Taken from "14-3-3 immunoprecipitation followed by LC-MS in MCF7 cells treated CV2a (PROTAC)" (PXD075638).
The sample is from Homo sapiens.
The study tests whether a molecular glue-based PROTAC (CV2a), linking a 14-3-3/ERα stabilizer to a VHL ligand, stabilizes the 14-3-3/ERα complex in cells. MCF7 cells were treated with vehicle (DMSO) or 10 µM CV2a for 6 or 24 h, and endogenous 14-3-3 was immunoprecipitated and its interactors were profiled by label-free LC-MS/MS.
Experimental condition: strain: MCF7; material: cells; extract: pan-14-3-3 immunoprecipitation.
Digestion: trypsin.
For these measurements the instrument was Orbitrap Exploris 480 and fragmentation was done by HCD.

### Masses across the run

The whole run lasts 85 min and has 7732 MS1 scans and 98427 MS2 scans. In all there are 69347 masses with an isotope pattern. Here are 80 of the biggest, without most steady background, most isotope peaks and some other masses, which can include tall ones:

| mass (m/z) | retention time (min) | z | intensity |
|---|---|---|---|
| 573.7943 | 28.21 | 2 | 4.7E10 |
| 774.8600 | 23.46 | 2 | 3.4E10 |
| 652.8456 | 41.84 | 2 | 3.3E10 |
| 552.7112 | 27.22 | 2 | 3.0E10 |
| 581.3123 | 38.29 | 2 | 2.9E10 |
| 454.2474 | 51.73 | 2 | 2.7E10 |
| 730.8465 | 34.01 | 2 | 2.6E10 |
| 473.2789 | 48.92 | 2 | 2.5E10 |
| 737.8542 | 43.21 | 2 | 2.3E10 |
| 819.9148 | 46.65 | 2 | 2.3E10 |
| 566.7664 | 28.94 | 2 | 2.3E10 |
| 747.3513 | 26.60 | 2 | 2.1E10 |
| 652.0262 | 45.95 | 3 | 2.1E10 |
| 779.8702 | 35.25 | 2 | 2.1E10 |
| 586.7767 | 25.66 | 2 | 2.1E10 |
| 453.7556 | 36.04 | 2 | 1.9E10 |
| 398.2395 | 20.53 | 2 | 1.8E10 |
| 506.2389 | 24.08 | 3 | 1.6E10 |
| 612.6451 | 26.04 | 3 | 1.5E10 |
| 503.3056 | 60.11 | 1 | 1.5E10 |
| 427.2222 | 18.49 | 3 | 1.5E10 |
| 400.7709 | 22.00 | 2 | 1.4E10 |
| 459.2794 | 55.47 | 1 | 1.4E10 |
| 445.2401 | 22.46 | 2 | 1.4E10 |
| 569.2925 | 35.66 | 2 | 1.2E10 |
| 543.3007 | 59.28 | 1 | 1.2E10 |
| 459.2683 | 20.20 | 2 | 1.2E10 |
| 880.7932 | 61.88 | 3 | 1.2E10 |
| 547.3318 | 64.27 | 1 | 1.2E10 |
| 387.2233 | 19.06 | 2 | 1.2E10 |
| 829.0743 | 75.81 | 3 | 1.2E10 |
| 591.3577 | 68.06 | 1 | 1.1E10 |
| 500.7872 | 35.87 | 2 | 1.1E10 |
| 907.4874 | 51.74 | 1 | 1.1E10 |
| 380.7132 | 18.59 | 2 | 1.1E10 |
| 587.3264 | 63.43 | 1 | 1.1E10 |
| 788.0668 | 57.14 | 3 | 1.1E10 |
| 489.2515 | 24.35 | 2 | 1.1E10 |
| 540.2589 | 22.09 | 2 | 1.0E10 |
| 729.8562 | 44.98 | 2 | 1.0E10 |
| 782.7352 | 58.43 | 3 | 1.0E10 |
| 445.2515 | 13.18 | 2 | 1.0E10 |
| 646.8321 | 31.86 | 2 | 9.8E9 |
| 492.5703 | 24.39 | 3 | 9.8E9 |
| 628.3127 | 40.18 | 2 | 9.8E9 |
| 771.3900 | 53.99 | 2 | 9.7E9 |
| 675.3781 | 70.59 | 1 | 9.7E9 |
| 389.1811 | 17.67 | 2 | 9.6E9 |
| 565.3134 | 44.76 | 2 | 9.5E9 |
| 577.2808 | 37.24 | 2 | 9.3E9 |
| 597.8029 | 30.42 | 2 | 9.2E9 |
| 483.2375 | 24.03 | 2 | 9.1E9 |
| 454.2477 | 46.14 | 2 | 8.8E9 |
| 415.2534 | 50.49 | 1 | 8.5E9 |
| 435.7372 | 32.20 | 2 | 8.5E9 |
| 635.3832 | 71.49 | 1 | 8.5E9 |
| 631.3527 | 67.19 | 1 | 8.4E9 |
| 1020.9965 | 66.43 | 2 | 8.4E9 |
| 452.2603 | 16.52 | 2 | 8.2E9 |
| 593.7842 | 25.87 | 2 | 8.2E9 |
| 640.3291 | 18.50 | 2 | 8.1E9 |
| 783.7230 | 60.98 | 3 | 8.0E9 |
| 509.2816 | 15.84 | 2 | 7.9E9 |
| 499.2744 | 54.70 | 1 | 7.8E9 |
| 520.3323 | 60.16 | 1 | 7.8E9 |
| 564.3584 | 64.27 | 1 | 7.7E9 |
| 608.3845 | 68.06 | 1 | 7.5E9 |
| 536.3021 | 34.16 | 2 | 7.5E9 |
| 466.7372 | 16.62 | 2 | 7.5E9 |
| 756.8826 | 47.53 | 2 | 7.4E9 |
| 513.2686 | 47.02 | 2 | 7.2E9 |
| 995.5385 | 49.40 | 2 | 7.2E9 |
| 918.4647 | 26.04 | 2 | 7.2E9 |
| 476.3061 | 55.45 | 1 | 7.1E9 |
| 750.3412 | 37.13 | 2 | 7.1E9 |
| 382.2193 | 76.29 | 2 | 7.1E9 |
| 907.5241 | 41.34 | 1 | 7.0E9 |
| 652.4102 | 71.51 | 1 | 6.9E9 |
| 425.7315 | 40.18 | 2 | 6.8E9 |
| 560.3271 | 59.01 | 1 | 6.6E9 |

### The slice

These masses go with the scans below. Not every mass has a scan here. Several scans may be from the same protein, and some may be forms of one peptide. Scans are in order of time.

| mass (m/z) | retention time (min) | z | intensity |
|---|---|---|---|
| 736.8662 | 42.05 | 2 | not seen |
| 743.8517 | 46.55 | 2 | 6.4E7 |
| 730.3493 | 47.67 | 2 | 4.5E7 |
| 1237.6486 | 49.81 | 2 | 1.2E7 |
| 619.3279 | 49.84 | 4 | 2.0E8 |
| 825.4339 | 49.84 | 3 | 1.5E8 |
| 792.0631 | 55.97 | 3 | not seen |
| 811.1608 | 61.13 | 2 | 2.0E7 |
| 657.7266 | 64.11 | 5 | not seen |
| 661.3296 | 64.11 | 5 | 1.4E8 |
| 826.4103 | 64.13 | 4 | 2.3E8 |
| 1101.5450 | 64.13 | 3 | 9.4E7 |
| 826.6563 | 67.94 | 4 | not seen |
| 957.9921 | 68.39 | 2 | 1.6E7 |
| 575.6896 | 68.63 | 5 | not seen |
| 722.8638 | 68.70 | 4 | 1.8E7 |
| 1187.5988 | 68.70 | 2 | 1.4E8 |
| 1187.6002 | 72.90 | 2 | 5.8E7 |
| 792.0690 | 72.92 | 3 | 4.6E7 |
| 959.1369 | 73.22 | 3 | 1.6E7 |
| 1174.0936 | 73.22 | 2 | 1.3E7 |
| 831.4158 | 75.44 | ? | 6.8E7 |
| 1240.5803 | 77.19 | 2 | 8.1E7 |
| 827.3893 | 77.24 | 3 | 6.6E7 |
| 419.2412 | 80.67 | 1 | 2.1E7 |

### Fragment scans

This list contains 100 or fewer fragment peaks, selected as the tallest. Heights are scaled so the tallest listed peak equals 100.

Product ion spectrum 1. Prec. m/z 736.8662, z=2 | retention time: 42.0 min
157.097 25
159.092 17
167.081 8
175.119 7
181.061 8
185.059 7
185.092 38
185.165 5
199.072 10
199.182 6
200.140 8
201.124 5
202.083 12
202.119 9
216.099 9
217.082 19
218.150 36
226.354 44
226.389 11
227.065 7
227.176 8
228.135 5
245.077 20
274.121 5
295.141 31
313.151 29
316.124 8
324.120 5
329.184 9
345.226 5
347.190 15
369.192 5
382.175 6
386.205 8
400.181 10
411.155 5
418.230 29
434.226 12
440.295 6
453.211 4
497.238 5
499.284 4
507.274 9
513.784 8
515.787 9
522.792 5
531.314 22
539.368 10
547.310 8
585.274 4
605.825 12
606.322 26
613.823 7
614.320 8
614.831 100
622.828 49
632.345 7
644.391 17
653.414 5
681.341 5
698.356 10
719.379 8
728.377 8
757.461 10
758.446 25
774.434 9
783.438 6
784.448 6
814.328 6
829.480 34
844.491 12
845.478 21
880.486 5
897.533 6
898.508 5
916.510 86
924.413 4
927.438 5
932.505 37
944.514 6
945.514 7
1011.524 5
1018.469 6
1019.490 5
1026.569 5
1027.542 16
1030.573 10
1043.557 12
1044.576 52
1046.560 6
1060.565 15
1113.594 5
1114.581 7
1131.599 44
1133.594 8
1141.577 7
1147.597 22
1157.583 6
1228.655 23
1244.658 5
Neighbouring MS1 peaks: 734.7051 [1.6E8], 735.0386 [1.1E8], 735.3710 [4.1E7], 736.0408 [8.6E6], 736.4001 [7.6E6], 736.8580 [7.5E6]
Rank 1: no confident match

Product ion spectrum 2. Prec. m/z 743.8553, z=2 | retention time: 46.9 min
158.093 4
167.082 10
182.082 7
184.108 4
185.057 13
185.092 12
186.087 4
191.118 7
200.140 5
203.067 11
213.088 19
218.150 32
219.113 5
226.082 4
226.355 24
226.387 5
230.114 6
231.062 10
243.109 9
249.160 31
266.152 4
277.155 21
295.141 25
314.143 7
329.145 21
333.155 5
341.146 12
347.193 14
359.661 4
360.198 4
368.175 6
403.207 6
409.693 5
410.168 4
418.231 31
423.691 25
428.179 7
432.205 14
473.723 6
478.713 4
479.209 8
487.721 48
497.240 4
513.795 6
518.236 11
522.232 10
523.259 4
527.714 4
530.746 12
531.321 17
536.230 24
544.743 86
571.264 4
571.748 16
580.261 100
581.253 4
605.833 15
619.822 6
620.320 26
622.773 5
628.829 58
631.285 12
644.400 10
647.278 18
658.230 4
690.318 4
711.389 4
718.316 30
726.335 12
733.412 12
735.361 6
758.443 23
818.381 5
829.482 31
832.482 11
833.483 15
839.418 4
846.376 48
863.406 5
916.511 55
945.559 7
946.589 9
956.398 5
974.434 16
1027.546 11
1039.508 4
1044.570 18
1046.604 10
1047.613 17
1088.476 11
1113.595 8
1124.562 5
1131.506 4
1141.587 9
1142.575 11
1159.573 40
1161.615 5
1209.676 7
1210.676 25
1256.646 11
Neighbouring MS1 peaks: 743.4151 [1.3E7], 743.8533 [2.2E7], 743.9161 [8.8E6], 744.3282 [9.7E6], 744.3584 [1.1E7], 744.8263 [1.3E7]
Rank 1: DDPS(fo)QSANLLAEAK, 90%
Protein: Immunoglobulin G-binding protein A (spa, P38507, Staphylococcus aureus), a common contaminant
Interpreted peaks:
| m/z | ion |
|---|---|
| 218.150 | y2 |
| 347.193 | y3 |
| 418.231 | y4 |
| 644.400 | y6 |
| 758.443 | y7 |
| 829.482 | y8 |
| 916.511 | y9 |
| 1044.570 | y10 |
| 1256.646 | y12 |
| 628.829 | y12(2+) |
| 231.062 | b2 |
| 658.230 | b6 |
| 956.398 | b9 |
| 200.140 | y2-H2O |
| 1027.546 | y10-NH3 |
| 1141.587 | y11-H2O |
| 1142.575 | y11-NH3 |
| 619.822 | y12-H2O(2+) |
| 620.320 | y12-NH3(2+) |
| 203.067 | a2 |
| 341.146 | internal PS(fo)Q |
| 428.179 | internal PS(fo)QS |

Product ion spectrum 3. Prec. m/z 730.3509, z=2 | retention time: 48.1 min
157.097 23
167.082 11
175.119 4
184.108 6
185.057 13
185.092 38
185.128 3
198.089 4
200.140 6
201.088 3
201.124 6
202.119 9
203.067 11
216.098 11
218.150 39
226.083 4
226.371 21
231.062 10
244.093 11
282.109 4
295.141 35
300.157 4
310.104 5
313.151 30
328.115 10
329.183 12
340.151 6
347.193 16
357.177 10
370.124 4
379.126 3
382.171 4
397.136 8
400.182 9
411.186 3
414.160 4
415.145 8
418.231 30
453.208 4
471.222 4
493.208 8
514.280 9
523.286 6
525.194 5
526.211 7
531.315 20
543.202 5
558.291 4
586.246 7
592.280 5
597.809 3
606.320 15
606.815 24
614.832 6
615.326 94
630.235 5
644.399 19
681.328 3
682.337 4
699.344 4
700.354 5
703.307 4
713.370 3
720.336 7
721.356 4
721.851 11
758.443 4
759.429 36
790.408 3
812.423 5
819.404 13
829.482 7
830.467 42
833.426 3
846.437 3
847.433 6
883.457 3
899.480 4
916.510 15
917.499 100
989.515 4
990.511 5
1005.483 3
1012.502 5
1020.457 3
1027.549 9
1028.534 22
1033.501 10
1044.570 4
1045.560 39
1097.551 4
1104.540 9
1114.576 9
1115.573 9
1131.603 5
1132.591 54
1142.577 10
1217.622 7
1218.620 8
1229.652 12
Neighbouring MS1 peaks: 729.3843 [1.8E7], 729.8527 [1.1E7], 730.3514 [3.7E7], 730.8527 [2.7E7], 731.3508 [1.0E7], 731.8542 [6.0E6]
Compared with scan 2, this peptide measures about 27.01 Da lighter. Recurring here: scan 2's b2, y2, y3, y4 and y6. Moved by the same mass, divided by the ion's charge: that scan's y12 to 1229.652, y12(2+) to 615.326.
Rank 1: DDPSQSAN(deam)LLAEAK, 98%
Protein: Immunoglobulin G-binding protein A (spa, P38507, Staphylococcus aureus), a common contaminant
Interpreted peaks:
| m/z | ion |
|---|---|
| 218.150 | y2 |
| 347.193 | y3 |
| 418.231 | y4 |
| 531.315 | y5 |
| 644.399 | y6 |
| 759.429 | y7 |
| 830.467 | y8 |
| 917.499 | y9 |
| 1045.560 | y10 |
| 523.286 | y10(2+) |
| 1132.591 | y11 |
| 1229.652 | y12 |
| 615.326 | y12(2+) |
| 231.062 | b2 |
| 328.115 | b3 |
| 415.145 | b4 |
| 543.202 | b5 |
| 630.235 | b6 |
| 200.140 | y2-H2O |
| 201.124 | y2-NH3 |
| 329.183 | y3-H2O |
| 514.280 | y5-NH3 |
| 899.480 | y9-H2O |
| 1027.549 | y10-H2O |
| 1028.534 | y10-NH3 |
| 1114.576 | y11-H2O |
| 1115.573 | y11-NH3 |
| 558.291 | y11-NH3(2+) |
| 606.320 | y12-H2O(2+) |
| 606.815 | y12-NH3(2+) |
| 310.104 | b3-H2O |
| 397.136 | b4-H2O |
| 525.194 | b5-H2O |
| 203.067 | a2 |
| 721.356 | precursor-H2O(2+) |
| 157.097 | internal PS-CO |
| 167.082 | internal PS-H2O |
| 185.092 | internal PS |
| 185.128 | internal LA |
| 198.089 | internal SQ-H2O |
| 201.088 | internal AE |
| 216.098 | internal SQ |
| 295.141 | internal PSQ-H2O |
| 300.157 | internal AN(deam)L |
| 313.151 | internal PSQ |
| 400.182 | internal PSQS |
| 471.222 | internal PSQSA |
| 586.246 | internal PSQSAN(deam) |

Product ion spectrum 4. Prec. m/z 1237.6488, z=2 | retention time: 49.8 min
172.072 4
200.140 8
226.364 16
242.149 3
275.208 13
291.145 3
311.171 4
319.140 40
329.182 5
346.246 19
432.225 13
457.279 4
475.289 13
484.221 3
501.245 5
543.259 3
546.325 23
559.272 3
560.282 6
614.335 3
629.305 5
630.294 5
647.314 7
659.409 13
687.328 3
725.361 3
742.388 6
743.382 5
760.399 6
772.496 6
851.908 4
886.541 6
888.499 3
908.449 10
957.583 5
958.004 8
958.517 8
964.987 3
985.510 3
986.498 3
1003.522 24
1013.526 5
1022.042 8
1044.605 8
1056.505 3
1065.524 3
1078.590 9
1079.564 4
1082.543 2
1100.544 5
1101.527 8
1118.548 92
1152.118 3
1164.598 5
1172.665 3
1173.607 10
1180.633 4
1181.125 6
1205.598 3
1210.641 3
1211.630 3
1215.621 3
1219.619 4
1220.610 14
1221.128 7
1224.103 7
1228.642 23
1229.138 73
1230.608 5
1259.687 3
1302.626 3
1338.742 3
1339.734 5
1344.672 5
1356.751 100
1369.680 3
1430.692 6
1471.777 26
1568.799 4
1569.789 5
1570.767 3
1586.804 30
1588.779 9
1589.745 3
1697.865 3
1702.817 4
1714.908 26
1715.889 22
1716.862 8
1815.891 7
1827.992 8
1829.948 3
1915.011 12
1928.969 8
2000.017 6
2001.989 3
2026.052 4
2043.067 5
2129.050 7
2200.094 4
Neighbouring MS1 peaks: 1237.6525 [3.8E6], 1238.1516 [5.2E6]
Rank 1: NGFIQSLKDDPSQSANLLAEAKK, 99%
Protein: Immunoglobulin G-binding protein A (spa, P38507, Staphylococcus aureus), a common contaminant
Interpreted peaks:
| m/z | ion |
|---|---|
| 275.208 | y2 |
| 346.246 | y3 |
| 475.289 | y4 |
| 546.325 | y5 |
| 659.409 | y6 |
| 772.496 | y7 |
| 886.541 | y8 |
| 957.583 | y9 |
| 1044.605 | y10 |
| 1172.665 | y11 |
| 1259.687 | y12 |
| 1356.751 | y13 |
| 1471.777 | y14 |
| 1586.804 | y15 |
| 1714.908 | y16 |
| 1827.992 | y17 |
| 1915.011 | y18 |
| 958.004 | y18(2+) |
| 2043.067 | y19 |
| 1022.042 | y19(2+) |
| 1078.590 | y20(2+) |
| 1152.118 | y21(2+) |
| 1180.633 | y22(2+) |
| 172.072 | b2 |
| 319.140 | b3 |
| 432.225 | b4 |
| 560.282 | b5 |
| 647.314 | b6 |
| 760.399 | b7 |
| 888.499 | b8 |
| 1003.522 | b9 |
| 1118.548 | b10 |
| 1302.626 | b12 |
| 1430.692 | b13 |
| 1588.779 | b15 |
| 1702.817 | b16 |
| 851.908 | b16(2+) |
| 1815.891 | b17 |
| 908.449 | b17(2+) |
| 1928.969 | b18 |
| 964.987 | b18(2+) |
| 2000.017 | b19 |
| 2129.050 | b20 |
| 2200.094 | b21 |
| 1100.544 | b21(2+) |
| 1164.598 | b22(2+) |
| 457.279 | y4-H2O |
| 1338.742 | y13-H2O |
| 1339.734 | y13-NH3 |
| 1568.799 | y15-H2O |
| 1569.789 | y15-NH3 |
| 1697.865 | y16-NH3 |
| 2026.052 | y19-NH3 |
| 1013.526 | y19-NH3(2+) |
| 543.259 | b5-NH3 |
| 629.305 | b6-H2O |
| 630.294 | b6-NH3 |
| 742.388 | b7-H2O |
| 985.510 | b9-H2O |
| 986.498 | b9-NH3 |
| 1101.527 | b10-NH3 |
| 1570.767 | b15-H2O |
| 291.145 | a3 |
| 1228.642 | precursor-H2O(2+) |
| 1229.138 | precursor-NH3(2+) |
| 200.140 | internal AK |
| 242.149 | internal IQ |
| 311.171 | internal IQS-H2O |
| 329.182 | internal IQS |

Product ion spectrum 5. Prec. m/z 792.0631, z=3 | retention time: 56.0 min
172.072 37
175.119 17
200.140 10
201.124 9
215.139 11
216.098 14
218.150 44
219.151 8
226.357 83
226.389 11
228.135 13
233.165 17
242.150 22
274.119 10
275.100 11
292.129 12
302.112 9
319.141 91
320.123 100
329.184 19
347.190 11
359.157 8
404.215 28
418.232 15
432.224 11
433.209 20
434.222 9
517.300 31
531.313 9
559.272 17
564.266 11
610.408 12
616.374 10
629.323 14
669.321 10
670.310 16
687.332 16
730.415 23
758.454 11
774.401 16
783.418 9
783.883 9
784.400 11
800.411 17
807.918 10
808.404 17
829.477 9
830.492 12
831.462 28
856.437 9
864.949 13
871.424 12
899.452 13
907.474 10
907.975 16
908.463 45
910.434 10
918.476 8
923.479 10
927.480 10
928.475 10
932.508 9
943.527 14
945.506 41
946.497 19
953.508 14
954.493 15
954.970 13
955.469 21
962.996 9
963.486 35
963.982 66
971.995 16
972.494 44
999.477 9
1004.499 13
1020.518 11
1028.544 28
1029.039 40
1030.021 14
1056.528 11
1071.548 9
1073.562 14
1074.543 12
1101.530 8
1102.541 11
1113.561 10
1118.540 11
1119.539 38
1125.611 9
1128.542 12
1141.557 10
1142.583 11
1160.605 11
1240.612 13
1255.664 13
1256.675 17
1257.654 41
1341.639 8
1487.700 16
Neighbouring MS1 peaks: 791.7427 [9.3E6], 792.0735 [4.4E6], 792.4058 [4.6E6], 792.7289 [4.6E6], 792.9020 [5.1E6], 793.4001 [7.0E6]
Against scan 2, this peptide measures about 887.47 Da heavier. The peaks in common include scan 2's y2, y3, y4, y7 and y8. Shifted by that mass: scan 2's b2 to 1118.540 (b10 here).
Rank 1: NGFIQSLKDDPSQS(fo)ANLLAEAK, 70%; else NGFIQSLKDDPS(fo)QSANLLAEAK, 15%
These differ only in where the modification sits.
Protein: Immunoglobulin G-binding protein A (spa, P38507, Staphylococcus aureus), a common contaminant
Interpreted peaks, taking the likeliest candidate:
| m/z | ion |
|---|---|
| 218.150 | y2 |
| 347.190 | y3 |
| 418.232 | y4 |
| 531.313 | y5 |
| 758.454 | y7 |
| 829.477 | y8 |
| 807.918 | y15(2+) |
| 907.975 | y17(2+) |
| 971.995 | y18(2+) |
| 1028.544 | y19(2+) |
| 172.072 | b2 |
| 319.141 | b3 |
| 432.224 | b4 |
| 1118.540 | b10 |
| 200.140 | y2-H2O |
| 201.124 | y2-NH3 |
| 329.184 | y3-H2O |
| 927.480 | y9-NH3 |
| 1142.583 | y11-NH3 |
| 899.452 | y17-NH3(2+) |
| 962.996 | y18-H2O(2+) |
| 963.486 | y18-NH3(2+) |
| 302.112 | b3-NH3 |
| 1101.530 | b10-NH3 |
| 359.157 | internal KDD |
| 928.475 | y9-NH3 isotope |
| 963.982 | y18-NH3(2+) isotope |
| 1029.039 | y19(2+) isotope |

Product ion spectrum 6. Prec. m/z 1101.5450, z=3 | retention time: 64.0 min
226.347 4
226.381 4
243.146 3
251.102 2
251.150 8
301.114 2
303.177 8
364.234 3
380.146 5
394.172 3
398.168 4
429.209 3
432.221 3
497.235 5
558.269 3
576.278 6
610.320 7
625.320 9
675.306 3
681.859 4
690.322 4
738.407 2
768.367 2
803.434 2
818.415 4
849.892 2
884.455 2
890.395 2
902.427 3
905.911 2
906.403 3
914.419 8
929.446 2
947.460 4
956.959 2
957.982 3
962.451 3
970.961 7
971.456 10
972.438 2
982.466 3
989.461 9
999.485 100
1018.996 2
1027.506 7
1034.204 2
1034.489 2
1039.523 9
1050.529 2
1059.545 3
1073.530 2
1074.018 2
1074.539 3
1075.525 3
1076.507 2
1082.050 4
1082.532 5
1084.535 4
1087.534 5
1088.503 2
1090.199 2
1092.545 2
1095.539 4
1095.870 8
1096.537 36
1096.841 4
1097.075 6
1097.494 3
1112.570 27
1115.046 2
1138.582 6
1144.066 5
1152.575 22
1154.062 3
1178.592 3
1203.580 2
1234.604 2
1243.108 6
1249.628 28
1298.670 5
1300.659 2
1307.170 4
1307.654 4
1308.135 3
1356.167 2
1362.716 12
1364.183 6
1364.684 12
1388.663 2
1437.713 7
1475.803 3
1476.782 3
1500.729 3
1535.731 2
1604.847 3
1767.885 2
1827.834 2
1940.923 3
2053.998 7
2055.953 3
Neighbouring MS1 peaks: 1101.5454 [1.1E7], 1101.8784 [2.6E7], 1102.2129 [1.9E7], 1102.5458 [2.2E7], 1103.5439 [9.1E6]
Rank 1: ADNKFNKEQQNAFYEILHLPNLNEEQR, 99%
Protein: Immunoglobulin G-binding protein A (spa, P38507, Staphylococcus aureus), a common contaminant
Interpreted peaks:
| m/z | ion |
|---|---|
| 303.177 | y2 |
| 432.221 | y3 |
| 675.306 | y5 |
| 902.427 | y7 |
| 999.485 | y8 |
| 1112.570 | y9 |
| 1249.628 | y10 |
| 625.320 | y10(2+) |
| 1362.716 | y11 |
| 681.859 | y11(2+) |
| 1475.803 | y12 |
| 738.407 | y12(2+) |
| 1604.847 | y13 |
| 884.455 | y14(2+) |
| 957.982 | y15(2+) |
| 1050.529 | y17(2+) |
| 1178.592 | y19(2+) |
| 1243.108 | y20(2+) |
| 1364.183 | y22(2+) |
| 1437.713 | y23(2+) |
| 1039.523 | y25(3+) |
| 301.114 | b3 |
| 429.209 | b4 |
| 576.278 | b5 |
| 690.322 | b6 |
| 818.415 | b7 |
| 947.460 | b8 |
| 1075.525 | b9 |
| 1203.580 | b10 |
| 1388.663 | b12 |
| 1535.731 | b13 |
| 768.367 | b13(2+) |
| 849.892 | b14(2+) |
| 1827.834 | b15 |
| 914.419 | b15(2+) |
| 1940.923 | b16 |
| 970.961 | b16(2+) |
| 2053.998 | b17 |
| 1027.506 | b17(2+) |
| 1152.575 | b19(2+) |
| 1500.729 | b25(2+) |
| 982.466 | y8-NH3 |
| 1234.604 | y20-NH3(2+) |
| 558.269 | b5-H2O |
| 929.446 | b8-H2O |
| 905.911 | b15-NH3(2+) |
| 962.451 | b16-NH3(2+) |
| 1018.996 | b17-NH3(2+) |
| 1144.066 | b19-NH3(2+) |
| 1095.539 | precursor-H2O(3+) |
| 1095.870 | precursor-NH3(3+) |
| 243.146 | internal NK |
| 251.150 | internal LH |
| 364.234 | internal ILH |
| 971.456 | b16(2+) isotope |
| 1364.684 | y22(2+) isotope |

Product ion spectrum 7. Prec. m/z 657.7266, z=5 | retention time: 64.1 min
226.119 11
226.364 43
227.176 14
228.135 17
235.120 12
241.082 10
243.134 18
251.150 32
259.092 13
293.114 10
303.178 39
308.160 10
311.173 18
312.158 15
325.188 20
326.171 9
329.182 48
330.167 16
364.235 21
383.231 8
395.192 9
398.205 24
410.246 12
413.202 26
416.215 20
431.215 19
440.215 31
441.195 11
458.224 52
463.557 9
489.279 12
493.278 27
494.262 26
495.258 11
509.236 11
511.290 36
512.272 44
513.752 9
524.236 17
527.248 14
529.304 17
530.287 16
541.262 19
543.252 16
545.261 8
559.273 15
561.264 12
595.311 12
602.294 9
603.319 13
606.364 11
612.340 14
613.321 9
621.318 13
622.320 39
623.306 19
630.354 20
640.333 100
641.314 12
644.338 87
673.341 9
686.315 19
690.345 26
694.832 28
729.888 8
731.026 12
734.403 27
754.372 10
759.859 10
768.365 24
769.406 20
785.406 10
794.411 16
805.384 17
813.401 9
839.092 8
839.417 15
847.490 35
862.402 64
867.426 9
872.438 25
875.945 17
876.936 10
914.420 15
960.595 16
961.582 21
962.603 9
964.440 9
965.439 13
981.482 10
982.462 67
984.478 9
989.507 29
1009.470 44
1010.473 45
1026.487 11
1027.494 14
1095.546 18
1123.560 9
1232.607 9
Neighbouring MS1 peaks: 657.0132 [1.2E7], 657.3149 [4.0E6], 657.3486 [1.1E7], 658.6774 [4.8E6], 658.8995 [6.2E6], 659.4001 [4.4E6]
Rank 1: ADNKFNKEQQNAFYEILHLPNLNEE(-h2o)QR, 10%; else ADNKFNKEQQNAFYEILHLPNLNE(-h2o)EQR, 10%; else ADNKFNKEQQNAFYE(-h2o)ILHLPNLNEEQR, 5%
These differ only in where the modification sits.
Protein: Immunoglobulin G-binding protein A (spa, P38507, Staphylococcus aureus), a common contaminant, if the peptide is right
Interpreted peaks, taking the likeliest candidate:
| m/z | ion |
|---|---|
| 303.178 | y2 |
| 543.252 | y4 |
| 981.482 | y8 |
| 602.294 | b10(2+) |
| 694.832 | b12(2+) |
| 463.557 | b12(3+) |
| 768.365 | b13(2+) |
| 914.420 | b15(2+) |
| 1027.494 | b17(2+) |
| 731.026 | b18(3+) |
| 839.092 | b21(3+) |
| 964.440 | y8-NH3 |
| 785.406 | y13-NH3(2+) |
| 686.315 | b12-NH3(2+) |
| 759.859 | b13-NH3(2+) |
| 1095.546 | precursor(3+) |

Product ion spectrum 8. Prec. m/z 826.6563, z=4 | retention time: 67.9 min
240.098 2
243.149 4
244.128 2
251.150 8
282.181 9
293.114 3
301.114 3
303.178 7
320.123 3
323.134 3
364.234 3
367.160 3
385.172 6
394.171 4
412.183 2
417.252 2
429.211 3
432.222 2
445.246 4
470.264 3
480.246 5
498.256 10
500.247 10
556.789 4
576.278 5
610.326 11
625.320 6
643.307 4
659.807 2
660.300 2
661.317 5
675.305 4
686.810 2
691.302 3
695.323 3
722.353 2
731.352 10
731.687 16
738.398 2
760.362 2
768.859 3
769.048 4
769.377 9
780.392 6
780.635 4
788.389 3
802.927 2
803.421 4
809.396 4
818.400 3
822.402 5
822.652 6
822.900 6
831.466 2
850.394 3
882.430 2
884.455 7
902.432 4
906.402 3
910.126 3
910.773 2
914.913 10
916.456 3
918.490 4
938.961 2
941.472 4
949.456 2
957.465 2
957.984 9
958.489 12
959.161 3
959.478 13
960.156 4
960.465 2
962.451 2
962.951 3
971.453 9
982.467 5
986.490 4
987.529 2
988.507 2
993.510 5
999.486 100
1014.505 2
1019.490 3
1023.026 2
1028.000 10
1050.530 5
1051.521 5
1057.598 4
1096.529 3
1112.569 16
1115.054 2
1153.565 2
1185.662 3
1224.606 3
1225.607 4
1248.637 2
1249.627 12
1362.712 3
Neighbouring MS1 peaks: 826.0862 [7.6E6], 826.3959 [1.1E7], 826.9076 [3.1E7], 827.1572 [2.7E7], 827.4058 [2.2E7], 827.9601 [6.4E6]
Against scan 6, the neutral mass is about 0.98 Da heavier. Shared peaks include scan 6's y9, y10, y10(2+), y11, y12(2+), y14(2+), y15(2+) and y17(2+). Shifted by that mass, divided by the ion's charge: scan 6's b6 to 691.302, b13(2+) to 768.859, b14(2+) to 850.394, b15(2+) to 914.913, b16(2+) to 971.453.
Rank 1: ADNKFN(deam)KEQQNAFYEILHLPNLNEEQR, 80%; else ADNKFNKEQQ(deam)NAFYEILHLPNLNEEQR, 10%; else ADNKFNKEQQN(deam)AFYEILHLPNLNEEQR, 5%
These differ only in where the modification sits.
Protein: Immunoglobulin G-binding protein A (spa, P38507, Staphylococcus aureus), a common contaminant
Interpreted peaks, taking the likeliest candidate:
| m/z | ion |
|---|---|
| 303.178 | y2 |
| 432.222 | y3 |
| 675.305 | y5 |
| 788.389 | y6 |
| 902.432 | y7 |
| 999.486 | y8 |
| 500.247 | y8(2+) |
| 1112.569 | y9 |
| 556.789 | y9(2+) |
| 1249.627 | y10 |
| 625.320 | y10(2+) |
| 1362.712 | y11 |
| 738.398 | y12(2+) |
| 802.927 | y13(2+) |
| 884.455 | y14(2+) |
| 957.984 | y15(2+) |
| 993.510 | y16(2+) |
| 1050.530 | y17(2+) |
| 301.114 | b3 |
| 429.211 | b4 |
| 576.278 | b5 |
| 691.302 | b6 |
| 659.807 | b11(2+) |
| 695.323 | b12(2+) |
| 768.859 | b13(2+) |
| 850.394 | b14(2+) |
| 914.913 | b15(2+) |
| 971.453 | b16(2+) |
| 1028.000 | b17(2+) |
| 1096.529 | b18(2+) |
| 731.352 | b18(3+) |
| 769.048 | b19(3+) |
| 982.467 | y8-NH3 |
| 412.183 | b4-NH3 |
| 686.810 | b12-NH3(2+) |
| 906.402 | b15-NH3(2+) |
| 962.451 | b16-H2O(2+) |
| 1019.490 | b17-NH3(2+) |
| 822.402 | precursor-NH3(4+) |
| 244.128 | internal N(deam)K |
| 251.150 | internal LH |
| 293.114 | internal YE |
| 364.234 | internal ILH |
| 731.687 | b18(3+) isotope |
| 769.377 | b19(3+) isotope |
| 803.421 | y13(2+) isotope |
| 822.652 | precursor-NH3(4+) isotope |
| 822.900 | precursor-NH3(4+) 2nd isotope |
| 958.489 | y15(2+) isotope |
| 962.951 | b16-H2O(2+) isotope |

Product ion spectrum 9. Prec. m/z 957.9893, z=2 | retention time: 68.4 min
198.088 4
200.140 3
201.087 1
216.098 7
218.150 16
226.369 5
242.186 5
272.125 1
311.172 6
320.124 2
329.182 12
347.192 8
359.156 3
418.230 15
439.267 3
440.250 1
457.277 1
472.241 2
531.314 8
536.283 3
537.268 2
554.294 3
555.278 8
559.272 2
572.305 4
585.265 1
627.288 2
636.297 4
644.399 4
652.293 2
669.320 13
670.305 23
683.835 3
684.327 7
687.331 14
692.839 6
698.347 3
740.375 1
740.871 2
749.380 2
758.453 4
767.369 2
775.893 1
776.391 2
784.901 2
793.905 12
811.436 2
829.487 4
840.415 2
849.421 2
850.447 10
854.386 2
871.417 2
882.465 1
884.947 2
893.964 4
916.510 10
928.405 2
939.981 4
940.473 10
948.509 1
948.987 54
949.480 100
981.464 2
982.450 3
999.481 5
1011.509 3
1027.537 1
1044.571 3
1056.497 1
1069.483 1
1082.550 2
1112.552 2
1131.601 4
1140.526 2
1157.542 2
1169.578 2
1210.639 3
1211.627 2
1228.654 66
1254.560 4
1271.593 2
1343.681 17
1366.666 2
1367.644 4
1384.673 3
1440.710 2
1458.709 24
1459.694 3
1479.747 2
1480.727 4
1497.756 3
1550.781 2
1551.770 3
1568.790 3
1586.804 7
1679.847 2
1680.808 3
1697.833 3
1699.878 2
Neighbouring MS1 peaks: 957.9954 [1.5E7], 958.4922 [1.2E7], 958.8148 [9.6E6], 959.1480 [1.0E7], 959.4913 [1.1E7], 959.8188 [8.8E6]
Compared with scan 2, this peptide measures about 428.27 Da heavier. Recurring here: scan 2's y2, y3, y4, y6, y9 and y10. Shifted by that mass: scan 2's b9 to 1384.673 (b13 here).
Rank 1: QSLKDDPSQSANLLAEAK, 99%
Protein: Immunoglobulin G-binding protein A (spa, P38507, Staphylococcus aureus), a common contaminant
Interpreted peaks:
| m/z | ion |
|---|---|
| 218.150 | y2 |
| 347.192 | y3 |
| 418.230 | y4 |
| 531.314 | y5 |
| 644.399 | y6 |
| 916.510 | y9 |
| 1044.571 | y10 |
| 1131.601 | y11 |
| 1228.654 | y12 |
| 1343.681 | y13 |
| 1458.709 | y14 |
| 1586.804 | y15 |
| 793.905 | y15(2+) |
| 1699.878 | y16 |
| 850.447 | y16(2+) |
| 893.964 | y17(2+) |
| 216.098 | b2 |
| 329.182 | b3 |
| 457.277 | b4 |
| 572.305 | b5 |
| 687.331 | b6 |
| 871.417 | b8 |
| 999.481 | b9 |
| 1157.542 | b11 |
| 1271.593 | b12 |
| 636.297 | b12(2+) |
| 1384.673 | b13 |
| 692.839 | b13(2+) |
| 1497.756 | b14 |
| 749.380 | b14(2+) |
| 1568.790 | b15 |
| 784.901 | b15(2+) |
| 1697.833 | b16 |
| 849.421 | b16(2+) |
| 884.947 | b17(2+) |
| 200.140 | y2-H2O |
| 1027.537 | y10-NH3 |
| 1210.639 | y12-H2O |
| 1211.627 | y12-NH3 |
| 1440.710 | y14-H2O |
| 198.088 | b2-H2O |
| 311.172 | b3-H2O |
| 439.267 | b4-H2O |
| 440.250 | b4-NH3 |
| 554.294 | b5-H2O |
| 555.278 | b5-NH3 |
| 669.320 | b6-H2O |
| 670.305 | b6-NH3 |
| 854.386 | b8-NH3 |
| 981.464 | b9-H2O |
| 982.450 | b9-NH3 |
| 1069.483 | b10-NH3 |
| 1140.526 | b11-NH3 |
| 1254.560 | b12-NH3 |
| 627.288 | b12-H2O(2+) |
| 1366.666 | b13-H2O |
| 1367.644 | b13-NH3 |
| 683.835 | b13-H2O(2+) |
| 684.327 | b13-NH3(2+) |
| 1479.747 | b14-H2O |
| 1480.727 | b14-NH3 |
| 740.375 | b14-H2O(2+) |
| 740.871 | b14-NH3(2+) |
| 1550.781 | b15-H2O |
| 1551.770 | b15-NH3 |
| 775.893 | b15-H2O(2+) |
| 776.391 | b15-NH3(2+) |
| 1680.808 | b16-NH3 |
| 840.415 | b16-H2O(2+) |
| 948.987 | precursor-H2O(2+) |
| 949.480 | precursor-NH3(2+) |
| 201.087 | internal AE |
| 242.186 | internal LK |
| 272.125 | internal AEA |
| 359.156 | internal KDD |
| 472.241 | internal LKDD |
| 585.265 | internal PSQSAN |

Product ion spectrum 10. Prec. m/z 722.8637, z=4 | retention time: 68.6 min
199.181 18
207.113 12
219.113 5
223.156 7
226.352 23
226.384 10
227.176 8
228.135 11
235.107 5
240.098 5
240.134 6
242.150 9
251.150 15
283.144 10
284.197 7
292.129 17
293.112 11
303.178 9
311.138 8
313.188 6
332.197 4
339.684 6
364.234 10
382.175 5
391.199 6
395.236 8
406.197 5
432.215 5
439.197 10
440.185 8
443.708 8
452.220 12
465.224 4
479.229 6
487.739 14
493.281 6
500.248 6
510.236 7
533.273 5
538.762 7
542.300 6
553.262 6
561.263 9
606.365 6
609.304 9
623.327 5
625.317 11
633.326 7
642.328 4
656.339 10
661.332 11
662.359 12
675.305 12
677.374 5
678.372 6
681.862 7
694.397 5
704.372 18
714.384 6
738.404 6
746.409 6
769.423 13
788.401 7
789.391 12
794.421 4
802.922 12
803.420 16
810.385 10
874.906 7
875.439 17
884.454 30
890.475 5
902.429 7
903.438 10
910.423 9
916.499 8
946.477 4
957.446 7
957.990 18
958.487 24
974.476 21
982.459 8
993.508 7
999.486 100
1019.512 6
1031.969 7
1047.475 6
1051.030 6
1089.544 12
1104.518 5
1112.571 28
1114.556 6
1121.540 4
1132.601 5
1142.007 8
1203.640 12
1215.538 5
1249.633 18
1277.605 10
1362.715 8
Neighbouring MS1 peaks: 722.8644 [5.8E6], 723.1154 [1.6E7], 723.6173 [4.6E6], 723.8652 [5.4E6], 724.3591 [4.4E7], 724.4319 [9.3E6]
Against scan 6, this peptide measures about 414.19 Da lighter. Shared peaks include that scan's y9, y10, y10(2+), y11, y11(2+), y12(2+), y14(2+) and y15(2+). Shifted by that mass: that scan's b8 to 533.273 (b4 here), b9 to 661.332 (b5 here), b10 to 789.391 (b6 here), b12 to 974.476 (b8 here), b13 to 1121.540 (b9 here).
Rank 1: FNK(me)EQQNAFYEILHLPNLNEEQR, 50%; else FNKE(me)QQNAFYEILHLPNLNEEQR, 35%
These differ only in where the modification sits.
Protein: Immunoglobulin G-binding protein A (spa, P38507, Staphylococcus aureus), a common contaminant
Interpreted peaks, taking the likeliest candidate:
| m/z | ion |
|---|---|
| 303.178 | y2 |
| 432.215 | y3 |
| 561.263 | y4 |
| 675.305 | y5 |
| 902.429 | y7 |
| 999.486 | y8 |
| 500.248 | y8(2+) |
| 1112.571 | y9 |
| 1249.633 | y10 |
| 625.317 | y10(2+) |
| 1362.715 | y11 |
| 681.862 | y11(2+) |
| 738.404 | y12(2+) |
| 802.922 | y13(2+) |
| 884.454 | y14(2+) |
| 957.990 | y15(2+) |
| 993.508 | y16(2+) |
| 1114.556 | y18(2+) |
| 533.273 | b4 |
| 661.332 | b5 |
| 789.391 | b6 |
| 903.438 | b7 |
| 452.220 | b7(2+) |
| 974.476 | b8 |
| 487.739 | b8(2+) |
| 1121.540 | b9 |
| 1051.030 | b17(2+) |
| 982.459 | y8-NH3 |
| 443.708 | b7-NH3(2+) |
| 957.446 | b8-NH3 |
| 479.229 | b8-NH3(2+) |
| 1104.518 | b9-NH3 |
| 875.439 | a7 |
| 946.477 | a8 |
| 199.181 | internal IL-CO |
| 219.113 | internal AF |
| 223.156 | internal LH-CO |
| 227.176 | internal IL |
| 228.135 | internal NL |
| 251.150 | internal LH |
| 283.144 | internal FY-CO |
| 293.112 | internal YE |
| 311.138 | internal FY |
| 364.234 | internal ILH |
| 382.175 | internal AFY |
| 406.197 | internal YEI |
| 440.185 | internal FYE |
| 493.281 | internal EILH |
| 553.262 | internal FYEI |
| 803.420 | y13(2+) isotope |
| 958.487 | y15(2+) isotope |

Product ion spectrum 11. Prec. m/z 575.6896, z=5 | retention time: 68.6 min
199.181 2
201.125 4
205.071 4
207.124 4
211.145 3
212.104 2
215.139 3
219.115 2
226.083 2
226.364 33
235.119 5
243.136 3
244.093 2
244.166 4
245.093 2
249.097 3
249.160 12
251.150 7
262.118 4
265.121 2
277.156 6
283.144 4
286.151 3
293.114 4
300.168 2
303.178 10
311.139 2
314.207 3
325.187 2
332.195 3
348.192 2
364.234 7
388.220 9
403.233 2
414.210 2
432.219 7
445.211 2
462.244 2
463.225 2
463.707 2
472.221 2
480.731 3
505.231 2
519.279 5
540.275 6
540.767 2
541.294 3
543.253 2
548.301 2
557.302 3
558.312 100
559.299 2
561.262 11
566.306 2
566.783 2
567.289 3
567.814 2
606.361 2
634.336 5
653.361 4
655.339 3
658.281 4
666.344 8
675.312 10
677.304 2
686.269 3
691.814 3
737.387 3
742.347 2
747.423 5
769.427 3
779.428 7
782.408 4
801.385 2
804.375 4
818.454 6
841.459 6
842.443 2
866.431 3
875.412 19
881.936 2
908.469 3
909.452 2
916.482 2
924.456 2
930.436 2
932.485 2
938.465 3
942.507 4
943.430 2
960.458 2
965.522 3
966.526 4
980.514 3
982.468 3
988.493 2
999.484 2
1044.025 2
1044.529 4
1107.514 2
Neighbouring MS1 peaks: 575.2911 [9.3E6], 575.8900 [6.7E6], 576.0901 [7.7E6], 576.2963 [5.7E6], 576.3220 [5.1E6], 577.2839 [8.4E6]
Relative to scan 6, the neutral mass is about 428.20 Da lighter. Shared peaks include scan 6's y2, y3, y5 and y8. Moved by the same mass, divided by the ion's charge: scan 6's b6 to 262.118 (b2 here), b12 to 960.458 (b8 here), b13 to 1107.514 (b9 here), b19(2+) to 938.465 (b15(2+) here).
Rank 1: FNKEQQNAFYEILHLPNLNEEQR, 99%
Protein: Immunoglobulin G-binding protein A (spa, P38507, Staphylococcus aureus), a common contaminant
Interpreted peaks:
| m/z | ion |
|---|---|
| 303.178 | y2 |
| 432.219 | y3 |
| 561.262 | y4 |
| 675.312 | y5 |
| 999.484 | y8 |
| 262.118 | b2 |
| 445.211 | b7(2+) |
| 960.458 | b8 |
| 480.731 | b8(2+) |
| 1107.514 | b9 |
| 881.936 | b14(2+) |
| 938.465 | b15(2+) |
| 1044.025 | b17(2+) |
| 286.151 | y2-NH3 |
| 414.210 | y3-H2O |
| 543.253 | y4-H2O |
| 658.281 | y5-NH3 |
| 982.468 | y8-NH3 |
| 245.093 | b2-NH3 |
| 943.430 | b8-NH3 |
| 472.221 | b8-NH3(2+) |
| 691.814 | b11-NH3(2+) |
| 1044.529 | b17(2+) isotope |

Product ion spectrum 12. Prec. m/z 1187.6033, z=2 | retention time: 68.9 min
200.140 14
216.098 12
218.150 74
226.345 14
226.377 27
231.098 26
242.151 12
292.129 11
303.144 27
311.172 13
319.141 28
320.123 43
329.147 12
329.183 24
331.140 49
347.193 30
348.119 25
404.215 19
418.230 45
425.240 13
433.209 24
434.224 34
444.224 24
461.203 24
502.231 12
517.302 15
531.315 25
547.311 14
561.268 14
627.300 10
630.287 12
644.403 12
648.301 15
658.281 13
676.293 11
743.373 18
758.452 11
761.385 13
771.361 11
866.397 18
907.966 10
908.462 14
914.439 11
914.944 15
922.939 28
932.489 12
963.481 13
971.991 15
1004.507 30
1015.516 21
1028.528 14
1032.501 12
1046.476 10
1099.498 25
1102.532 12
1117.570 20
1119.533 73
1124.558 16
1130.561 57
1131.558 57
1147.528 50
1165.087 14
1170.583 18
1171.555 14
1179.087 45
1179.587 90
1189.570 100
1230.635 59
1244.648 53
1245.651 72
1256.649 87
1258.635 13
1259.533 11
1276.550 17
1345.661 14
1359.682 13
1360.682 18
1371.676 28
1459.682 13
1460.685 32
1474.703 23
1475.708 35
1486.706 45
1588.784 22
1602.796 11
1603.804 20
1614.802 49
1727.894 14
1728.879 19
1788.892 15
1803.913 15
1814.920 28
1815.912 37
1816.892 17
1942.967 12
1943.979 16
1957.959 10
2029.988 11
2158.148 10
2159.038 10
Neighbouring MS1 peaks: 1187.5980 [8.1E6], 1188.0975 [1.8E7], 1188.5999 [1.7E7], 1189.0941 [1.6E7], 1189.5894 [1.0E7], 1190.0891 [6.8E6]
Against scan 2, this peptide measures about 887.50 Da heavier. Recurring here: that scan's y2, y3, y4, y6 and y12.
Rank 1: NGFIQSLKDDPSQS(fo)ANLLAEAK, 50%; else NGFIQSLKDDPS(fo)QSANLLAEAK, 35%
These differ only in where the modification sits.
Protein: Immunoglobulin G-binding protein A (spa, P38507, Staphylococcus aureus), a common contaminant
Interpreted peaks, taking the likeliest candidate:
| m/z | ion |
|---|---|
| 218.150 | y2 |
| 347.193 | y3 |
| 418.230 | y4 |
| 531.315 | y5 |
| 644.403 | y6 |
| 1256.649 | y12 |
| 1371.676 | y13 |
| 1486.706 | y14 |
| 1614.802 | y15 |
| 1727.894 | y16 |
| 1814.920 | y17 |
| 907.966 | y17(2+) |
| 1942.967 | y18 |
| 971.991 | y18(2+) |
| 1028.528 | y19(2+) |
| 319.141 | b3 |
| 200.140 | y2-H2O |
| 329.183 | y3-H2O |
| 963.481 | y18-NH3(2+) |
| 630.287 | b6-NH3 |
| 743.373 | b7-NH3 |
| 1179.087 | precursor-NH3(2+) |
| 908.462 | y17(2+) isotope |
| 1179.587 | precursor-NH3(2+) isotope |
| 1815.912 | y17 isotope |
| 1943.979 | y18 isotope |

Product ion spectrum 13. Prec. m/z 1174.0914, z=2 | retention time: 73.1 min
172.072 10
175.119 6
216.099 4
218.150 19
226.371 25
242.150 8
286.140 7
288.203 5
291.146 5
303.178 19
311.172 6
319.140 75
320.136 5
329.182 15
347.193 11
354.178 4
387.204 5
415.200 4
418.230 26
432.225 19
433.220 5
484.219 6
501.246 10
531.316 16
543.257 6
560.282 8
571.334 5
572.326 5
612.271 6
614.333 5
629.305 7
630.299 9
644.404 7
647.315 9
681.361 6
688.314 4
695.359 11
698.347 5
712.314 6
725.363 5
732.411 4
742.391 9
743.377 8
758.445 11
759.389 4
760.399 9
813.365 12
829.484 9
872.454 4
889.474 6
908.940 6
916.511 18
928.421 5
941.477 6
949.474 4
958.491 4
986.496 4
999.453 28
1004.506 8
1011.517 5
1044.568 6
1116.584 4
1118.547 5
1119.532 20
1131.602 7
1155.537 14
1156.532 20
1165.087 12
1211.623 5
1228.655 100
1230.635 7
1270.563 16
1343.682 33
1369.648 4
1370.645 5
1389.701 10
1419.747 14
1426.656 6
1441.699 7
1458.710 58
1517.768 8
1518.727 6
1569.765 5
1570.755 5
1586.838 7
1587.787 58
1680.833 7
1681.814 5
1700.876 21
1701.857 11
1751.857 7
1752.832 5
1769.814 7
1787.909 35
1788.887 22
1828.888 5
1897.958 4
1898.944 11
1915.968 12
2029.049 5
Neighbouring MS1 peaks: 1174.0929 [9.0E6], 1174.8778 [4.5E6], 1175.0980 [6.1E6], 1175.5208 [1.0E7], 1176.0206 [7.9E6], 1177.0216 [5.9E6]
Rank 1: unknown

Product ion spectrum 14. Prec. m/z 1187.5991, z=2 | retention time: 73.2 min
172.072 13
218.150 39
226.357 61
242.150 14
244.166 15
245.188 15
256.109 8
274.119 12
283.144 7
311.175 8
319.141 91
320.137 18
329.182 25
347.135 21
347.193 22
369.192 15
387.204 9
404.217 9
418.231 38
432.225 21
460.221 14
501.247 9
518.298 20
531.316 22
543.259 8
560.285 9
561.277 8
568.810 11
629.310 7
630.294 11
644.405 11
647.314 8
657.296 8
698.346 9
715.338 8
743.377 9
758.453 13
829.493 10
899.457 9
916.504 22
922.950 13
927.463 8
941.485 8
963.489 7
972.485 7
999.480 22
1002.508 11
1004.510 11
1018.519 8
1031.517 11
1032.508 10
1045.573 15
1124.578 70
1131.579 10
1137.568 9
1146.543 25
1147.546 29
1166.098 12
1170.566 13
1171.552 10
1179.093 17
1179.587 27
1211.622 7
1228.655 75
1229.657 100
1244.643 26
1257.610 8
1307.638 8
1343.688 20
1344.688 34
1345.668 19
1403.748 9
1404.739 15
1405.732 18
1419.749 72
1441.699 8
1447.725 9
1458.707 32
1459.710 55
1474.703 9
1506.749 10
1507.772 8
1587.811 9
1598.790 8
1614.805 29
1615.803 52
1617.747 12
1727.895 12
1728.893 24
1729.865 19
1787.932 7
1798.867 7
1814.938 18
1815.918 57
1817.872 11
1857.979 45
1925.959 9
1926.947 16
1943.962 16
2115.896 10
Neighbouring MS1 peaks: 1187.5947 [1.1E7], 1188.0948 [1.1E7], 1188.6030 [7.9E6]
Against scan 2, this peptide measures about 887.49 Da heavier. The peaks in common include scan 2's y2, y3, y4, y6, y7 and y8.
Rank 1: NGFIQSLK(fo)DDPSQSANLLAEAK, 90%
Protein: Immunoglobulin G-binding protein A (spa, P38507, Staphylococcus aureus), a common contaminant
Interpreted peaks:
| m/z | ion |
|---|---|
| 218.150 | y2 |
| 347.193 | y3 |
| 418.231 | y4 |
| 531.316 | y5 |
| 644.405 | y6 |
| 758.453 | y7 |
| 829.493 | y8 |
| 1228.655 | y12 |
| 1343.688 | y13 |
| 1614.805 | y15 |
| 1727.895 | y16 |
| 1814.938 | y17 |
| 172.072 | b2 |
| 319.141 | b3 |
| 432.225 | b4 |
| 560.285 | b5 |
| 647.314 | b6 |
| 916.504 | b8 |
| 1031.517 | b9 |
| 1146.543 | b10 |
| 1458.707 | b13 |
| 329.182 | y3-H2O |
| 1211.622 | y12-NH3 |
| 1441.699 | y14-NH3 |
| 1925.959 | y18-NH3 |
| 963.489 | y18-NH3(2+) |
| 543.259 | b5-NH3 |
| 629.310 | b6-H2O |
| 630.294 | b6-NH3 |
| 743.377 | b7-NH3 |
| 899.457 | b8-NH3 |
| 657.296 | b12-NH3(2+) |
| 1179.093 | precursor-NH3(2+) |
| 1147.546 | b10 isotope |
| 1179.587 | precursor-NH3(2+) isotope |
| 1229.657 | y12 isotope |
| 1459.710 | b13 isotope |
| 1615.803 | y15 isotope |
| 1728.893 | y16 isotope |
| 1926.947 | y18-NH3 isotope |

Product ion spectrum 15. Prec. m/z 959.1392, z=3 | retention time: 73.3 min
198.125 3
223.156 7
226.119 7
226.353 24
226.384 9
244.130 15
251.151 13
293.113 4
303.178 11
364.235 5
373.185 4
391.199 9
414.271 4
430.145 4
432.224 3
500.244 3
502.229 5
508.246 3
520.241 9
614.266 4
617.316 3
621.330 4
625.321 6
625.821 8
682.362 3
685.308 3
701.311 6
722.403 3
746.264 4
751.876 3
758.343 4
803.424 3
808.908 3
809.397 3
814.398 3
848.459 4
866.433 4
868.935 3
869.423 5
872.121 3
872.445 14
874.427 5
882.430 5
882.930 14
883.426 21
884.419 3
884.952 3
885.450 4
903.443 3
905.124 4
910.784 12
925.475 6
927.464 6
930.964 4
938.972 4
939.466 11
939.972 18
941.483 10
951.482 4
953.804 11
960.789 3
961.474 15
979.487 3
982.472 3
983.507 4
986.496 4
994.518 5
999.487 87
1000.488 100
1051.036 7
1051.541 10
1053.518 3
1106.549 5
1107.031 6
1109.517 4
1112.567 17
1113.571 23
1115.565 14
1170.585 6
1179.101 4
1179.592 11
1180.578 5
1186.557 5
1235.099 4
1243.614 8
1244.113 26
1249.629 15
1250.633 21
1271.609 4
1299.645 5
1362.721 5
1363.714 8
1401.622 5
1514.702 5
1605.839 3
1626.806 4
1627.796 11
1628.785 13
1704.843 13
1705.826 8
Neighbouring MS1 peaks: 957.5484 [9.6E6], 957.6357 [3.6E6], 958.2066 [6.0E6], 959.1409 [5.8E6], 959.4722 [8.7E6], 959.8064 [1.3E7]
Rank 1: FN(deam)KEQQNAFYEILHLPNLNEEQR, 25%; else FNKEQQN(deam)AFYEILHLPNLNEEQR, 10%
These differ only in where the modification sits.
Protein: Immunoglobulin G-binding protein A (spa, P38507, Staphylococcus aureus), a common contaminant, if the peptide is right
Interpreted peaks, taking the likeliest candidate:
| m/z | ion |
|---|---|
| 303.178 | y2 |
| 432.224 | y3 |
| 999.487 | y8 |
| 500.244 | y8(2+) |
| 1112.567 | y9 |
| 1249.629 | y10 |
| 625.321 | y10(2+) |
| 1362.721 | y11 |
| 391.199 | b3 |
| 520.241 | b4 |
| 1626.806 | b13 |
| 882.430 | b14(2+) |
| 938.972 | b15(2+) |
| 884.419 | y7-H2O |
| 982.472 | y8-NH3 |
| 373.185 | b3-H2O |
| 502.229 | b4-H2O |
| 758.343 | b6-H2O |
| 364.235 | internal ILH |
| 625.821 | y10(2+) isotope |
| 1000.488 | y8 isotope |
| 1113.571 | y9 isotope |
| 1250.633 | y10 isotope |

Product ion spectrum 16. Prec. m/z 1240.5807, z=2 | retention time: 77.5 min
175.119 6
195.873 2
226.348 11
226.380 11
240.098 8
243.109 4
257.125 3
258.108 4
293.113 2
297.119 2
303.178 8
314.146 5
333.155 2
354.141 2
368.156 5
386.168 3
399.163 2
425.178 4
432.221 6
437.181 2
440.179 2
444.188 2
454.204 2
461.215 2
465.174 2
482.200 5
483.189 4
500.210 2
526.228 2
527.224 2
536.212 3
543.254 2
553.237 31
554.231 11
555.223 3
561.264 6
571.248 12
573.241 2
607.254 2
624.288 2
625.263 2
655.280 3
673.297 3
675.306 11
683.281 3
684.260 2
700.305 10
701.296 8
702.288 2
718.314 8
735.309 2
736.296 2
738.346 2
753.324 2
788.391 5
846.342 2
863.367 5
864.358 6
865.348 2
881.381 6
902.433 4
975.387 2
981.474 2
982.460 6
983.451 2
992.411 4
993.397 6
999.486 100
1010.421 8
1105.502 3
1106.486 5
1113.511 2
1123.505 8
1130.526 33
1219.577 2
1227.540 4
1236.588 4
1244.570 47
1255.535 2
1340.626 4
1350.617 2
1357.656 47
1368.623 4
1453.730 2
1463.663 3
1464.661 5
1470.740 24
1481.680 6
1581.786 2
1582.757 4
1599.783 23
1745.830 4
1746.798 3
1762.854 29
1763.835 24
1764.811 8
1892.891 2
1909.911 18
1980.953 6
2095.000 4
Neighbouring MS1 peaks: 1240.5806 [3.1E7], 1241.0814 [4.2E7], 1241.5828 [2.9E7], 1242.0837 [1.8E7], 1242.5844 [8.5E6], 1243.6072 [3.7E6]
Rank 1: EQQNAFYEILNMPNLNEEQR, 99%
Protein: Immunoglobulin G-binding protein A (spa, P38507, Staphylococcus aureus), a common contaminant
Interpreted peaks:
| m/z | ion |
|---|---|
| 175.119 | y1 |
| 303.178 | y2 |
| 432.221 | y3 |
| 561.264 | y4 |
| 675.306 | y5 |
| 788.391 | y6 |
| 902.433 | y7 |
| 999.486 | y8 |
| 1130.526 | y9 |
| 1244.570 | y10 |
| 1357.656 | y11 |
| 1470.740 | y12 |
| 1599.783 | y13 |
| 1762.854 | y14 |
| 1909.911 | y15 |
| 1980.953 | y16 |
| 2095.000 | y17 |
| 258.108 | b2 |
| 386.168 | b3 |
| 500.210 | b4 |
| 571.248 | b5 |
| 718.314 | b6 |
| 881.381 | b7 |
| 1010.421 | b8 |
| 1123.505 | b9 |
| 1236.588 | b10 |
| 1481.680 | b12 |
| 543.254 | y4-H2O |
| 981.474 | y8-H2O |
| 982.460 | y8-NH3 |
| 1113.511 | y9-NH3 |
| 1227.540 | y10-NH3 |
| 1340.626 | y11-NH3 |
| 1582.757 | y13-NH3 |
| 1745.830 | y14-NH3 |
| 1892.891 | y15-NH3 |
| 240.098 | b2-H2O |
| 368.156 | b3-H2O |
| 482.200 | b4-H2O |
| 483.189 | b4-NH3 |
| 553.237 | b5-H2O |
| 700.305 | b6-H2O |
| 701.296 | b6-NH3 |
| 863.367 | b7-H2O |
| 864.358 | b7-NH3 |
| 992.411 | b8-H2O |
| 993.397 | b8-NH3 |
| 1105.502 | b9-H2O |
| 1106.486 | b9-NH3 |
| 1463.663 | b12-H2O |
| 1464.661 | b12-NH3 |
| 243.109 | internal QN |
| 257.125 | internal QQ |
| 293.113 | internal YE |
| 314.146 | internal QNA |
| 333.155 | internal NAF |
| 440.179 | internal FYE |
| 461.215 | internal QNAF |

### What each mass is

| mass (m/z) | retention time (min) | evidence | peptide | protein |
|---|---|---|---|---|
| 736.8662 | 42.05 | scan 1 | unlabelled | - |
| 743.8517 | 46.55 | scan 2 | DDPS(fo)QSANLLAEAK | spa of Staphylococcus aureus, a contaminant |
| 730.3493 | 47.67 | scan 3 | DDPSQSAN(deam)LLAEAK | spa of Staphylococcus aureus, a contaminant |
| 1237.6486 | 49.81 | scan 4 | NGFIQSLKDDPSQSANLLAEAKK | spa of Staphylococcus aureus, a contaminant |
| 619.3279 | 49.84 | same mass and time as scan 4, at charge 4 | NGFIQSLKDDPSQSANLLAEAKK | spa of Staphylococcus aureus, a contaminant |
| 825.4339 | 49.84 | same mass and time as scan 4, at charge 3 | NGFIQSLKDDPSQSANLLAEAKK | spa of Staphylococcus aureus, a contaminant |
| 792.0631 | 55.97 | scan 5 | NGFIQSLKDDPSQS(fo)ANLLAEAK (site uncertain) | spa of Staphylococcus aureus, a contaminant |
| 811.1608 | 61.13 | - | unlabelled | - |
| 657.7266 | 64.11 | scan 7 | ADNKFNKEQQNAFYEILHLPNLNEE(-h2o)QR (only a guess) | spa of Staphylococcus aureus, a contaminant, if the peptide is right |
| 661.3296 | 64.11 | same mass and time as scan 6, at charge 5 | ADNKFNKEQQNAFYEILHLPNLNEEQR | spa of Staphylococcus aureus, a contaminant |
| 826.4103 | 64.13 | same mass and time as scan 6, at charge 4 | ADNKFNKEQQNAFYEILHLPNLNEEQR | spa of Staphylococcus aureus, a contaminant |
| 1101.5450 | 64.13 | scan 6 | ADNKFNKEQQNAFYEILHLPNLNEEQR | spa of Staphylococcus aureus, a contaminant |
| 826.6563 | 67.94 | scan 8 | ADNKFN(deam)KEQQNAFYEILHLPNLNEEQR (site uncertain) | spa of Staphylococcus aureus, a contaminant |
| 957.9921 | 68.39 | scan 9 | QSLKDDPSQSANLLAEAK | spa of Staphylococcus aureus, a contaminant |
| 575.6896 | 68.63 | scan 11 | FNKEQQNAFYEILHLPNLNEEQR | spa of Staphylococcus aureus, a contaminant |
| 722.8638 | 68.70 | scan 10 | FNK(me)EQQNAFYEILHLPNLNEEQR (site uncertain) | spa of Staphylococcus aureus, a contaminant |
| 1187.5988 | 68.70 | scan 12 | NGFIQSLKDDPSQS(fo)ANLLAEAK (site uncertain) | spa of Staphylococcus aureus, a contaminant |
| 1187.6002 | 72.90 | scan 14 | NGFIQSLK(fo)DDPSQSANLLAEAK | spa of Staphylococcus aureus, a contaminant |
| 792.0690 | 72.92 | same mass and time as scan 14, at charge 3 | NGFIQSLK(fo)DDPSQSANLLAEAK | spa of Staphylococcus aureus, a contaminant |
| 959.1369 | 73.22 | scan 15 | FN(deam)KEQQNAFYEILHLPNLNEEQR (only a guess) | spa of Staphylococcus aureus, a contaminant, if the peptide is right |
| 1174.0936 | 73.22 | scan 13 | unlabelled | - |
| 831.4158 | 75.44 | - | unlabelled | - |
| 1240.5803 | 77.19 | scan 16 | EQQNAFYEILNMPNLNEEQR | spa of Staphylococcus aureus, a contaminant |
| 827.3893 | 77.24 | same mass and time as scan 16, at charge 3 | EQQNAFYEILNMPNLNEEQR | spa of Staphylococcus aureus, a contaminant |
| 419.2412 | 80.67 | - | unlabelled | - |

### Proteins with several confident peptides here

- Scans 2, 3, 4, 5, 6, 8, 9, 10, 11, 12, 14 and 16: 7 peptides of Immunoglobulin G-binding protein A (spa, P38507, Staphylococcus aureus), a common contaminant. These scans cover residues 161-203 and 212-238 of its 508 residues. Scans 7 and 15 may belong here too.